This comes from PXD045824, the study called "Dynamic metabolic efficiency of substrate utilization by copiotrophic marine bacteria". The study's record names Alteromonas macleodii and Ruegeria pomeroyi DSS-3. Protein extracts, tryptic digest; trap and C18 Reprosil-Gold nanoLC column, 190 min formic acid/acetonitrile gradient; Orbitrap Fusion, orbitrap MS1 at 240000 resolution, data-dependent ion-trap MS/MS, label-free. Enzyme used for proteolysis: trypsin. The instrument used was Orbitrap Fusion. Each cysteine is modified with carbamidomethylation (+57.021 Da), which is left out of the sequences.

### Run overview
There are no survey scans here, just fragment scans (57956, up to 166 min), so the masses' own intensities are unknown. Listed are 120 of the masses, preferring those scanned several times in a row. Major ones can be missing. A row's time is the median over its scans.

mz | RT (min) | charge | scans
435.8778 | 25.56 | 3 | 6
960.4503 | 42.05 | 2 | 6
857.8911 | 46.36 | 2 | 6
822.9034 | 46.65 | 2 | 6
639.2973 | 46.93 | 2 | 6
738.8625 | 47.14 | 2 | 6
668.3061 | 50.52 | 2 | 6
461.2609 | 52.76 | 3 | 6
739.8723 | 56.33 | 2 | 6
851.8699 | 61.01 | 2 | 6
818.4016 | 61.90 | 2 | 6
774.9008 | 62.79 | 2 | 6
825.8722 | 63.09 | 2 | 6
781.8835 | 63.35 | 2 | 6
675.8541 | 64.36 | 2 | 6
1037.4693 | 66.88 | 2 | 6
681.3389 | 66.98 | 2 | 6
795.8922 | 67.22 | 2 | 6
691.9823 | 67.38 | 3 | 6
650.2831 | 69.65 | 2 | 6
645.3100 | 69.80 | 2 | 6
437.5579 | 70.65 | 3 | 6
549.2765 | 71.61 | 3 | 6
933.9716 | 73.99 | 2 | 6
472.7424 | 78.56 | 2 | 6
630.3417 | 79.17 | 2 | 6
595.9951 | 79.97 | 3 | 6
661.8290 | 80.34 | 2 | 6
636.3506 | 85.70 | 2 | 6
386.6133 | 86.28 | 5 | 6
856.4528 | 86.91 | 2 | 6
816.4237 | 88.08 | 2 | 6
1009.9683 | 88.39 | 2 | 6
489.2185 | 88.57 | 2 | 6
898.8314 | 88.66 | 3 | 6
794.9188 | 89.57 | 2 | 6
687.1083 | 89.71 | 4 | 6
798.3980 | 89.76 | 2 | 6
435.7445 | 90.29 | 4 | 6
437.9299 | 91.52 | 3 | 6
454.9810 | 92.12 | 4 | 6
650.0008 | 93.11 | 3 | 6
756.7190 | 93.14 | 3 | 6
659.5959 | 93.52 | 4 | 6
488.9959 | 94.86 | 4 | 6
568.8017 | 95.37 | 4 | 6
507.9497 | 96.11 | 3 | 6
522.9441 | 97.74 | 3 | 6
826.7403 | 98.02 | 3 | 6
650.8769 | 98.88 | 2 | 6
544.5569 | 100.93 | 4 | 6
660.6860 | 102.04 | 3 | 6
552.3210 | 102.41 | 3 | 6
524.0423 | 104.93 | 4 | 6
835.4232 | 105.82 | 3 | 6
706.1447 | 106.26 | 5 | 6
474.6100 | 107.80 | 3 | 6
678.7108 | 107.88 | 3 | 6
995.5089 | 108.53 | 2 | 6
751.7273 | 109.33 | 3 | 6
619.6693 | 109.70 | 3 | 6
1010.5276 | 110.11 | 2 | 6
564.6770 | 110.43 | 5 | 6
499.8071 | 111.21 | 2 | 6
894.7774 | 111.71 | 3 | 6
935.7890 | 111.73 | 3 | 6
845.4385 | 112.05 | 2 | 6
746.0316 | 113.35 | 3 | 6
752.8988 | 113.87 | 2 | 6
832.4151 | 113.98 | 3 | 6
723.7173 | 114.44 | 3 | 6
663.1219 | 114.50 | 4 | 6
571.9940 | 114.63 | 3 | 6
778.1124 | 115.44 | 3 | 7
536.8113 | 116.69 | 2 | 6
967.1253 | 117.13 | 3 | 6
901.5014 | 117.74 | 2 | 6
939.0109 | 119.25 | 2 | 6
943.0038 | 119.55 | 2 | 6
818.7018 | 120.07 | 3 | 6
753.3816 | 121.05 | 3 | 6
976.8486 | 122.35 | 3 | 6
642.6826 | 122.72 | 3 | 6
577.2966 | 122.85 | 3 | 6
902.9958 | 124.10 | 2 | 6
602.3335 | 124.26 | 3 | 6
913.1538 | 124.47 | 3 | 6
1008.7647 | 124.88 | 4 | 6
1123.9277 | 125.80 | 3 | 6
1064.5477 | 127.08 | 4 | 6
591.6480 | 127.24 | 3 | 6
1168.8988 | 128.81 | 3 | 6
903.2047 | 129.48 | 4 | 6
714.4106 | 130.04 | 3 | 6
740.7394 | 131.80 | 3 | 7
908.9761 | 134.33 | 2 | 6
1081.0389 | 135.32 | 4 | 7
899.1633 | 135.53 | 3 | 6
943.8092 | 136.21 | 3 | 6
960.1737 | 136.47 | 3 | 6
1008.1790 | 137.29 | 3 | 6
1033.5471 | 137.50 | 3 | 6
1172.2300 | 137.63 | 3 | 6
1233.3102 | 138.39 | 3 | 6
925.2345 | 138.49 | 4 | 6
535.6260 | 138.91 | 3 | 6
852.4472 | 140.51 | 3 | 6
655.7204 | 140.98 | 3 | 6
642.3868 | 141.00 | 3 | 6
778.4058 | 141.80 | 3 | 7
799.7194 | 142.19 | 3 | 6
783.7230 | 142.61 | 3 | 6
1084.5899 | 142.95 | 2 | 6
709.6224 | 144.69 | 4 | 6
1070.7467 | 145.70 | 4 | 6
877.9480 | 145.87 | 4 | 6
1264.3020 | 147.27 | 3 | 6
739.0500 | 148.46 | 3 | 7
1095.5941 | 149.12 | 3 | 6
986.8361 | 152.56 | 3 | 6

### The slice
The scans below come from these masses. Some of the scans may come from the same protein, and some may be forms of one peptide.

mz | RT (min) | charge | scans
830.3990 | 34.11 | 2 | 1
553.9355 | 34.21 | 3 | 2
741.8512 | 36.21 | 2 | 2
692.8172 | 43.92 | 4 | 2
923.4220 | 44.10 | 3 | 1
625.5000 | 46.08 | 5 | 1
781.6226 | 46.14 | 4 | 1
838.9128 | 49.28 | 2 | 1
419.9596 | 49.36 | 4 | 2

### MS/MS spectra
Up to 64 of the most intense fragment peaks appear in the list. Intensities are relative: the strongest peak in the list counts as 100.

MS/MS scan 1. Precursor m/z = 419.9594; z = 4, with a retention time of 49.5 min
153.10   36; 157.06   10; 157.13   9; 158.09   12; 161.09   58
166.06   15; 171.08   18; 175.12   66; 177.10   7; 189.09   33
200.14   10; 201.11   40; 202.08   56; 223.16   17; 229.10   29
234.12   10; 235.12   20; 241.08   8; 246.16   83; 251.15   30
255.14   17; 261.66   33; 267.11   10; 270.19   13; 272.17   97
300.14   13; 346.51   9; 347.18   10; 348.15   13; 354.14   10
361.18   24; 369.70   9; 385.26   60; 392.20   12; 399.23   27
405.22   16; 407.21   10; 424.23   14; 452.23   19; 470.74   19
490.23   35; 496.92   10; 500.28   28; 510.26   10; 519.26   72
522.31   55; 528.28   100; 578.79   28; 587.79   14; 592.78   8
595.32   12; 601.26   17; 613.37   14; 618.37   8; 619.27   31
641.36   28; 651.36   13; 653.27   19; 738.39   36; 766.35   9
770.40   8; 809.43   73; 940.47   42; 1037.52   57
Peak labels: y1+ +R = 175.12; y2+ +P = 272.17; y3+ +L = 385.26; y4+ +H = 522.31; y4++ = 261.66; y5+ +E = 651.36; y6+ +S = 738.39; y6++ = 369.70; y7+ +A = 809.43; y7++ = 405.22; y8+ +M = 940.47; y8++ = 470.74; y9+ +P = 1037.52; y9++ = 519.26; y9+++ = 346.51; y10++ +H = 587.79; y10+++ = 392.20; y13+++ +SNI = 496.92; b2+ +ST = 189.09; y1-NH3+ = 158.09; y2-NH3+ = 255.14; y6-NH3++ = 361.18; y10-H2O++ = 578.79; b2-H2O+ = 171.08; a2+ = 161.09; int(PM-CO) = 201.11; int(SN) = 202.08; int(IH-CO) = 223.16; int(PM) = 229.10; int(HP) = 235.12; int(IH) = 251.15; int(EH) = 267.11; int(PMA) = 300.14; int(SEH) = 354.14; int(SNIH) = 452.23; int(PMASEH) = 653.27
Peptide: STSNIHPMASEHLPR
Reliability: 99%

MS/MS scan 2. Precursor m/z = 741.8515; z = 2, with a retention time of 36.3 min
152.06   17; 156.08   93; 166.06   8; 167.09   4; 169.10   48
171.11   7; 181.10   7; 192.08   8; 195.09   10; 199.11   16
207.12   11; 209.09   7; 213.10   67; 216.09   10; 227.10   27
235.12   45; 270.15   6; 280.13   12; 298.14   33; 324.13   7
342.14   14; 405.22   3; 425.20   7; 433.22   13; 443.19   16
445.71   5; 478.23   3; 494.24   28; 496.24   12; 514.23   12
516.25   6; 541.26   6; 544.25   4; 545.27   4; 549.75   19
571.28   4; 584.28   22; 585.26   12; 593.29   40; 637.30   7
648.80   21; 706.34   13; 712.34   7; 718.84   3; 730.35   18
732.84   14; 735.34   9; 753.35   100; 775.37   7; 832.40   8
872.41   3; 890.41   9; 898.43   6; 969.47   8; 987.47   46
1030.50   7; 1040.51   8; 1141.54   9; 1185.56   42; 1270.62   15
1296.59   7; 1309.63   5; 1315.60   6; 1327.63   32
Peak labels: y1+ +H = 156.08; y2+ +G = 213.10; y3+ +E = 342.14; y4+ +T = 443.19; y5+ +A = 514.23; y6+ +A = 585.26; y8+ +PA = 753.35; y9+ +H = 890.41; y9++ = 445.71; y10+ +P = 987.47; y10++ = 494.24; y12+ +PT = 1185.56; y14++ +PE = 706.34; b2+ +AP = 169.10; b3+ +E = 298.14; b5+ +PT = 496.24; b6+ +P = 593.29; b7+ +H = 730.35; b9+ +PA = 898.43; b10+ +A = 969.47; b11+ +A = 1040.51; b12++ +T = 571.28; b13+ +E = 1270.62; b14+ +G = 1327.63; y2-H2O+ = 195.09; y3-H2O+ = 324.13; y8-H2O+ = 735.34; y9-H2O+ = 872.41; y12-H2O++ = 584.28; y13-H2O+ = 1296.59; y13-H2O++ = 648.80; b3-H2O+ = 280.13; b5-H2O+ = 478.23; b7-H2O+ = 712.34; b14-H2O+ = 1309.63; a3+ = 270.15; precursor-H2O++ = 732.84; int(PT-CO) = 171.11; int(PT-H2O) = 181.10; int(PT) = 199.11; int(PH-CO) = 207.12; int(PE-H2O) = 209.09; int(PE) = 227.10; int(PH) = 235.12; int(PEPT) = 425.20; int(PTPH) = 433.22; int(PAAATE) = 541.26
Peptide: APEPTPHPAAATEGH
Reliability: 99%

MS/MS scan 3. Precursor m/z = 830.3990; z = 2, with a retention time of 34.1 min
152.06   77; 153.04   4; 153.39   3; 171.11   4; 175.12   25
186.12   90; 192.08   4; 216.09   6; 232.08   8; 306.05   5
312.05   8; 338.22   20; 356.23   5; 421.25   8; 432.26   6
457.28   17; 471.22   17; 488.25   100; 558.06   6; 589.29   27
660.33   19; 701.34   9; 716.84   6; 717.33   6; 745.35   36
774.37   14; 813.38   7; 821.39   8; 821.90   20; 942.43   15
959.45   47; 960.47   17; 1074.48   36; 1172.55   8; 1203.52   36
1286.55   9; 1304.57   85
Peak labels: y1+ +R = 175.12; y4+ +PSE = 488.25; y5+ +T = 589.29; y6+ +A = 660.33; y7+ +N = 774.37; y9+ +QG = 959.45; y10+ +D = 1074.48; y11+ +E = 1203.52; y12+ +T = 1304.57; y13++ +K = 716.84; y14++ +G = 745.35; b2+ +GL = 171.11; b4+ +GK = 356.23; b5+ +T = 457.28; b7+ +ED = 701.34; b12+ = 1172.55; y4-NH3+ = 471.22; y8-H2O+ = 813.38; y9-NH3+ = 942.43; y12-H2O+ = 1286.55; b4-H2O+ = 338.22; precursor-H2O++ = 821.39; precursor-NH3++ = 821.90; int(GK) = 186.12
Peptide: GLGKTEDQGNATPSER
Reliability: 99%

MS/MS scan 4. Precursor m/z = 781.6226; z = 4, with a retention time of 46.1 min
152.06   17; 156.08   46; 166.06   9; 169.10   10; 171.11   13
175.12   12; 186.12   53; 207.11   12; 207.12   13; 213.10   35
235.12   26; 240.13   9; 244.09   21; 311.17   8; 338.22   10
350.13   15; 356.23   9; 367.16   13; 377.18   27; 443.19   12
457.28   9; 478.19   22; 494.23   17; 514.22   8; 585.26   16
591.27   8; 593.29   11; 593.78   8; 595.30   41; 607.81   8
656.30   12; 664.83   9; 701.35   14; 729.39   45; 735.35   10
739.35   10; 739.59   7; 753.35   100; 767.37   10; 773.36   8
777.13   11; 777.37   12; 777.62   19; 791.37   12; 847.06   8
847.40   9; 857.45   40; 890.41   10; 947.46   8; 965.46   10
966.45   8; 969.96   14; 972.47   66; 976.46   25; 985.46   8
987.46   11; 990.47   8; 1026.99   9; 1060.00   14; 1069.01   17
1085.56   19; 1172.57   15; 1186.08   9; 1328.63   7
Relative to scan 3, the neutral mass is about 1463.68 Da heavier. The peaks in common include that scan's b2+, b4+, b5+ and b7+.
Peak labels: y1+ +H = 156.08; y2+ +G = 213.10; y4+ +TE = 443.19; y5+ +A = 514.22; y6+ +A = 585.26; y7+ +A = 656.30; y8+ +P = 753.35; y8++ = 377.18; y9+ +H = 890.41; y10+ +P = 987.46; y10++ = 494.23; y12++ +PT = 593.29; y19++ = 976.46; y20++ +T = 1026.99; y30++++ = 767.37; b2+ +GL = 171.11; b4+ +GK = 356.23; b5+ +T = 457.28; b7+ +ED = 701.35; b19++ = 969.96; b21++ +PT = 1069.01; y8-H2O+ = 735.35; b4-H2O+ = 338.22; b21-H2O++ = 1060.00; precursor-NH3++++ = 777.37; int(AP) = 169.10; int(GK) = 186.12; int(PH-CO) = 207.12; int(PH) = 235.12; int(PAA) = 240.13; int(DQ) = 244.09; int(PAAA) = 311.17; precursor-NH3++++ isotope = 777.62
Peptide: GLGKTEDQGNATPSERAPEPTPHPAAATEGH
Reliability: 99%
Probable second peptide in the scan: AYDQIDGAPEEKAR/2 at m/z 781.88, with y1+ = 175.12; b3+ = 350.13; b4+ = 478.19; b5+ = 591.27; y6+ = 729.39; y8+ = 857.45; y9+ = 972.47; y10+ = 1085.56

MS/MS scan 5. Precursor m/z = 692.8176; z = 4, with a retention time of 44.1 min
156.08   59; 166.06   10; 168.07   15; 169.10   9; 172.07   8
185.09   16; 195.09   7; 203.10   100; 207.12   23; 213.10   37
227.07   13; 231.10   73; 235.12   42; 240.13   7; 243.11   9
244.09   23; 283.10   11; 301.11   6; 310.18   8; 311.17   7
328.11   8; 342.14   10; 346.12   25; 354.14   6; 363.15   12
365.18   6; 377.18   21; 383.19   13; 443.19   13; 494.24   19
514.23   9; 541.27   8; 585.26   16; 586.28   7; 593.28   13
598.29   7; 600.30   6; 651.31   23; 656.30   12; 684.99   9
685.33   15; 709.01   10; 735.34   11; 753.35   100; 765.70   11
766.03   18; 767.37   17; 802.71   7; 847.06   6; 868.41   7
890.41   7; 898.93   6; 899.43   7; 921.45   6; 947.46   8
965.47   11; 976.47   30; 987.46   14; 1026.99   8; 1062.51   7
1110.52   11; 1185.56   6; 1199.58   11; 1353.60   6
Against scan 4, this peptide measures about 355.22 Da lighter. The peaks in common include that scan's y8+, y8++, y9+, y10+, y10++, y12++, y19++ and y20++. Shifted by that mass: that scan's b7+ to 346.12 (b3+ here).
Peak labels: y1+ +H = 156.08; y2+ +G = 213.10; y3+ +E = 342.14; y4+ +T = 443.19; y5+ +A = 514.23; y6+ +A = 585.26; y7+ +A = 656.30; y8+ +P = 753.35; y8++ = 377.18; y9+ +H = 890.41; y10+ +P = 987.46; y10++ = 494.24; y12+ +PT = 1185.56; y12++ = 593.28; y19++ = 976.47; y19+++ = 651.31; y20++ +T = 1026.99; y20+++ = 684.99; y21++ +A = 1062.51; y23+++ +GN = 765.70; b2+ +TE = 231.10; b3+ +D = 346.12; y2-H2O+ = 195.09; y8-H2O+ = 735.34; y22-H2O++ = 1110.52; b3-H2O+ = 328.11; a2+ = 203.10; int(AP) = 169.10; int(GN) = 172.07; int(PS) = 185.09; int(PH-CO) = 207.12; int(PH) = 235.12; int(PAA) = 240.13; int(GNA) = 243.11; int(DQ) = 244.09; int(DQG) = 301.11; int(PAAA) = 311.17; y20+++ isotope = 685.33; y23+++ isotope = 766.03
Peptide: TEDQGNATPSERAPEPTPHPAAATEGH
Reliability: 99%

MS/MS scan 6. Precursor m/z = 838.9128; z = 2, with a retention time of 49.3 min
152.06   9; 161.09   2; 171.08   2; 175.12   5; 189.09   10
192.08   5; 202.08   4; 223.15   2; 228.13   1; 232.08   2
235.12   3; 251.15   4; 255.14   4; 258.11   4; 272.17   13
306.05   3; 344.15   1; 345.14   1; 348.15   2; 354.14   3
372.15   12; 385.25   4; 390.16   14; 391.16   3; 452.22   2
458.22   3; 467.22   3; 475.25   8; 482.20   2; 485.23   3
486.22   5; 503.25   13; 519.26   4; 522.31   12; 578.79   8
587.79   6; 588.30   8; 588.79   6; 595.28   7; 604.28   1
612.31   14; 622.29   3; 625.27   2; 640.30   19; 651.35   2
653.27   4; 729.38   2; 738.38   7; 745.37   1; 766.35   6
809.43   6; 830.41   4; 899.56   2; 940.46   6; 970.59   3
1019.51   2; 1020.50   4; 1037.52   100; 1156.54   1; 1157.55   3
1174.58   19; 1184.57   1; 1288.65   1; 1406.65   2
Same neutral mass as scan 1, at another charge and at about the same time. Recurring here: scan 1's y3+, y4+, y5+, y7+, y8+, y9+, y9++ and y10++.
Peak labels: y1+ +R = 175.12; y2+ +P = 272.17; y3+ +L = 385.25; y4+ +H = 522.31; y5+ +E = 651.35; y7+ +AS = 809.43; y8+ +M = 940.46; y9+ +P = 1037.52; y9++ = 519.26; y10+ +H = 1174.58; y10++ = 587.79; b2+ +ST = 189.09; b4+ +SN = 390.16; b5+ +I = 503.25; b6+ +H = 640.30; y2-NH3+ = 255.14; y9-H2O+ = 1019.51; y9-NH3+ = 1020.50; y10-NH3+ = 1157.55; y10-H2O++ = 578.79; b2-H2O+ = 171.08; b3-H2O+ = 258.11; b4-H2O+ = 372.15; b5-H2O+ = 485.23; b5-NH3+ = 486.22; b6-H2O+ = 622.29; a2+ = 161.09; a5+ = 475.25; a6+ = 612.31; int(SN) = 202.08; int(IH-CO) = 223.15; int(NI) = 228.13; int(HP) = 235.12; int(IH) = 251.15; int(SEH) = 354.14; int(SNIH) = 452.22; int(SEHL) = 467.22; int(PMASEH) = 653.27; y10++ isotope = 588.30
Peptide: STSNIHPMASEHLPR
Reliability: 99%

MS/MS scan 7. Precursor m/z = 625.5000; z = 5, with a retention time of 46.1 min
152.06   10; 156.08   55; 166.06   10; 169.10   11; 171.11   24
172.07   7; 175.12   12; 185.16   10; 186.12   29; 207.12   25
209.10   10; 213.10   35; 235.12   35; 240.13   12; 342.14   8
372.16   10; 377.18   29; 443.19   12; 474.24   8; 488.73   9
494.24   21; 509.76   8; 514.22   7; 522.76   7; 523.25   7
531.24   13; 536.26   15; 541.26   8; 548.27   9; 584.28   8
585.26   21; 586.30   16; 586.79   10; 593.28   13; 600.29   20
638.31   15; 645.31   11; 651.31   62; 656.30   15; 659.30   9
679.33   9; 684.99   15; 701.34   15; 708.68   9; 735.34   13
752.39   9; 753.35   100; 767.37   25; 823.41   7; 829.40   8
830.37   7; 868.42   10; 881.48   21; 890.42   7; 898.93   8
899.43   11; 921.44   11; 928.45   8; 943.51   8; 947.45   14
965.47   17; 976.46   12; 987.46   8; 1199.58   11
Same neutral mass as scan 4, in a different charge state and at about the same time. The peaks in common include scan 4's y7+, y8+, y8++, y9+, y10+, y10++, y12++ and y19++.
Peak labels: y1+ +H = 156.08; y2+ +G = 213.10; y3+ +E = 342.14; y4+ +T = 443.19; y5+ +A = 514.22; y6+ +A = 585.26; y7+ +A = 656.30; y8+ +P = 753.35; y8++ = 377.18; y9+ +H = 890.42; y10+ +P = 987.46; y10++ = 494.24; y12++ +PT = 593.28; y19++ = 976.46; y19+++ = 651.31; y20+++ +T = 684.99; y21+++ +A = 708.68; b2+ +GL = 171.11; b7+ = 701.34; b8+ +Q = 829.40; b11++ +GNA = 536.26; b20+++ = 679.33; y8-H2O+ = 735.34; y12-H2O++ = 584.28; b9-H2O+ = 868.42; int(AP) = 169.10; int(GN) = 172.07; int(GK) = 186.12; int(PH-CO) = 207.12; int(PH) = 235.12; int(PAA) = 240.13; int(PAAATE) = 541.26
Peptide: GLGKTEDQGNATPSERAPEPTPHPAAATEGH
Reliability: 99%

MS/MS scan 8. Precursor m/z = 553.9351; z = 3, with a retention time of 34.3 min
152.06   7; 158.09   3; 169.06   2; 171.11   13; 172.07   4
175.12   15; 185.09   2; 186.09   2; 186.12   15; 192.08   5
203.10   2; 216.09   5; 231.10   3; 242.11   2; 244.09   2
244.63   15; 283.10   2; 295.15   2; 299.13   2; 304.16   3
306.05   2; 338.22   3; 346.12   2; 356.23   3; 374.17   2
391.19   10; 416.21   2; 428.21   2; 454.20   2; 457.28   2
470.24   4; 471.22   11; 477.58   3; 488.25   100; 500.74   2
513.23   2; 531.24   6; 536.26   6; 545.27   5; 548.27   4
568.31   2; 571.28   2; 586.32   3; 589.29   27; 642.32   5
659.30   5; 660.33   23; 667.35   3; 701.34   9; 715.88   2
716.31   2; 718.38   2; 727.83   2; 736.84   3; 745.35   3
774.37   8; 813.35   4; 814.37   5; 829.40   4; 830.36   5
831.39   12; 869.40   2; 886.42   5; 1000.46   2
Same neutral mass as scan 3, in a different charge state and at about the same time. Recurring here: scan 3's b5+, b7+, y1+, y4+, y5+, y6+, y7+ and y14++.
Peak labels: y1+ +R = 175.12; y2+ +E = 304.16; y3+ +S = 391.19; y4+ +P = 488.25; y4++ = 244.63; y5+ +T = 589.29; y5++ = 295.15; y6+ +A = 660.33; y7+ +N = 774.37; y8+ +G = 831.39; y14++ = 745.35; b2+ +GL = 171.11; b4+ +GK = 356.23; b5+ +T = 457.28; b6+ +E = 586.32; b7+ +D = 701.34; b8+ +Q = 829.40; b9+ +G = 886.42; b10+ +N = 1000.46; b10++ = 500.74; b11++ +A = 536.26; y1-NH3+ = 158.09; y3-NH3+ = 374.17; y4-H2O+ = 470.24; y4-NH3+ = 471.22; y5-H2O+ = 571.28; y6-H2O+ = 642.32; y8-NH3+ = 814.37; y14-NH3++ = 736.84; b4-H2O+ = 338.22; b6-H2O+ = 568.31; b9-NH3+ = 869.40; int(GN) = 172.07; int(PS) = 185.09; int(QG) = 186.09; int(GK) = 186.12; int(TE-CO) = 203.10; int(TE) = 231.10; int(DQ) = 244.09; int(TED) = 346.12; int(GKTE) = 416.21
Peptide: GLGKTEDQGNATPSER
Reliability: 99%

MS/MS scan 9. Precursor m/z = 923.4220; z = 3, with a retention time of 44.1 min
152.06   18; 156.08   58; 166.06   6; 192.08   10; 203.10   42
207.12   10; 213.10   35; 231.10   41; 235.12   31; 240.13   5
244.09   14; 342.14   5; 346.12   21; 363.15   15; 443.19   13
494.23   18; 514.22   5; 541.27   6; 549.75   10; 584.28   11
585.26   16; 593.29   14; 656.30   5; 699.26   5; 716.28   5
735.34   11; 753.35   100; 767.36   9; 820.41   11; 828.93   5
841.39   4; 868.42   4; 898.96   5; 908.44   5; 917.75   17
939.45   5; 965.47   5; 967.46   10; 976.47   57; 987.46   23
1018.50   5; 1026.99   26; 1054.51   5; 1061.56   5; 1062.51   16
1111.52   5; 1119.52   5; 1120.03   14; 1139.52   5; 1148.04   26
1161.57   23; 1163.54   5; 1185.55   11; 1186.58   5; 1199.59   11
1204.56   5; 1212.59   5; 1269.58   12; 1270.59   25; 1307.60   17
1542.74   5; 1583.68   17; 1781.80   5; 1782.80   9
The same neutral mass as scan 5, at another charge and at about the same time. The peaks in common include that scan's y8+, y10+, y10++, y12+, y12++, y19++, y20++ and y21++.
Peak labels: y1+ +H = 156.08; y2+ +G = 213.10; y3+ +E = 342.14; y4+ +T = 443.19; y5+ +A = 514.22; y6+ +A = 585.26; y7+ +A = 656.30; y8+ +P = 753.35; y10+ +PH = 987.46; y10++ = 494.23; y12+ +PT = 1185.55; y12++ = 593.29; y19++ = 976.47; y20++ +T = 1026.99; y21++ +A = 1062.51; y22++ +N = 1119.52; y23++ +G = 1148.04; y25++ +DQ = 1269.58; b2+ +TE = 231.10; b3+ +D = 346.12; b7+ = 716.28; b15+ = 1583.68; b17+ +PT = 1781.80; b23++ = 1163.54; y8-H2O+ = 735.34; y12-H2O++ = 584.28; y19-H2O++ = 967.46; y23-NH3++ = 1139.52; b7-NH3+ = 699.26; a2+ = 203.10; precursor-NH3+++ = 917.75; int(PH-CO) = 207.12; int(PH) = 235.12; int(PAA) = 240.13; int(DQ) = 244.09; b17+ isotope = 1782.80
Peptide: TEDQGNATPSERAPEPTPHPAAATEGH
Reliability: 99%

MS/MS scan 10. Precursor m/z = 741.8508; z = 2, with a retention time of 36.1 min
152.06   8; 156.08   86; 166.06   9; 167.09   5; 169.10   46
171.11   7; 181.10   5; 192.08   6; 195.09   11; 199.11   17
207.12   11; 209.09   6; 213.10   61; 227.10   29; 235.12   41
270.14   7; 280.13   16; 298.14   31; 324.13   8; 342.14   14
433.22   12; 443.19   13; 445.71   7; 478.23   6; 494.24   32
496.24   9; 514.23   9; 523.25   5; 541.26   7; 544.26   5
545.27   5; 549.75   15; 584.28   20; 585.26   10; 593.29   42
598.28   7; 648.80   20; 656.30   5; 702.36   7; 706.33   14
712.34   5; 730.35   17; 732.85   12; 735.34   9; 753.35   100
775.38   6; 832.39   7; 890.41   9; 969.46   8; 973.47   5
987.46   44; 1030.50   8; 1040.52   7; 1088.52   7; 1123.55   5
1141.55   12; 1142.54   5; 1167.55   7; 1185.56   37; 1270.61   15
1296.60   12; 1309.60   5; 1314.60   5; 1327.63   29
Same precursor as scan 2 and at about the same time. The peaks in common include that scan's y6+, y8+, y9+, y9++, y10+, y10++, y12+ and y14++.
Peak labels: y1+ +H = 156.08; y2+ +G = 213.10; y3+ +E = 342.14; y4+ +T = 443.19; y5+ +A = 514.23; y6+ +A = 585.26; y7+ +A = 656.30; y8+ +P = 753.35; y9+ +H = 890.41; y9++ = 445.71; y10+ +P = 987.46; y10++ = 494.24; y11+ +T = 1088.52; y12+ +P = 1185.56; y13+ +E = 1314.60; y14++ +P = 706.33; b2+ +AP = 169.10; b3+ +E = 298.14; b5+ +PT = 496.24; b7+ +PH = 730.35; b11+ = 1040.52; b12+ +T = 1141.55; b13+ +E = 1270.61; b14+ +G = 1327.63; y2-H2O+ = 195.09; y8-H2O+ = 735.34; y12-H2O+ = 1167.55; y12-H2O++ = 584.28; y13-H2O+ = 1296.60; y13-H2O++ = 648.80; b3-H2O+ = 280.13; b5-H2O+ = 478.23; b7-H2O+ = 712.34; b12-H2O+ = 1123.55; a3+ = 270.14; a7+ = 702.36; precursor-H2O++ = 732.85; int(PT-CO) = 171.11; int(PT-H2O) = 181.10; int(PT) = 199.11; int(PH-CO) = 207.12; int(PE-H2O) = 209.09; int(PE) = 227.10; int(PH) = 235.12; int(PTPH) = 433.22; int(PAAATE) = 541.26
Peptide: APEPTPHPAAATEGH
Reliability: 99%

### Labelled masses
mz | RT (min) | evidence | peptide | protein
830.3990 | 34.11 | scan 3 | GLGKTEDQGNATPSER | Uncharacterized protein (Q5LVQ6)
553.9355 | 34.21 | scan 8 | GLGKTEDQGNATPSER | Uncharacterized protein (Q5LVQ6)
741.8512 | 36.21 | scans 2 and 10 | APEPTPHPAAATEGH | Uncharacterized protein (Q5LVQ6)
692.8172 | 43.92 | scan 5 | TEDQGNATPSERAPEPTPHPAAATEGH | Uncharacterized protein (Q5LVQ6)
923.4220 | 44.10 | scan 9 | TEDQGNATPSERAPEPTPHPAAATEGH | Uncharacterized protein (Q5LVQ6)
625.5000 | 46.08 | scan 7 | GLGKTEDQGNATPSERAPEPTPHPAAATEGH | Uncharacterized protein (Q5LVQ6)
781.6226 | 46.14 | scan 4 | GLGKTEDQGNATPSERAPEPTPHPAAATEGH | Uncharacterized protein (Q5LVQ6)
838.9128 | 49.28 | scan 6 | STSNIHPMASEHLPR | Uncharacterized protein (Q5LVQ6)
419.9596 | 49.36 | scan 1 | STSNIHPMASEHLPR | Uncharacterized protein (Q5LVQ6)

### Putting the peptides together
- Scans 1, 2, 3, 4, 5, 6, 7, 8, 9 and 10: 5 peptides of Uncharacterized protein (SPO0644, Q5LVQ6). These scans cover residues 2-16 and 111-141 of its 141 residues.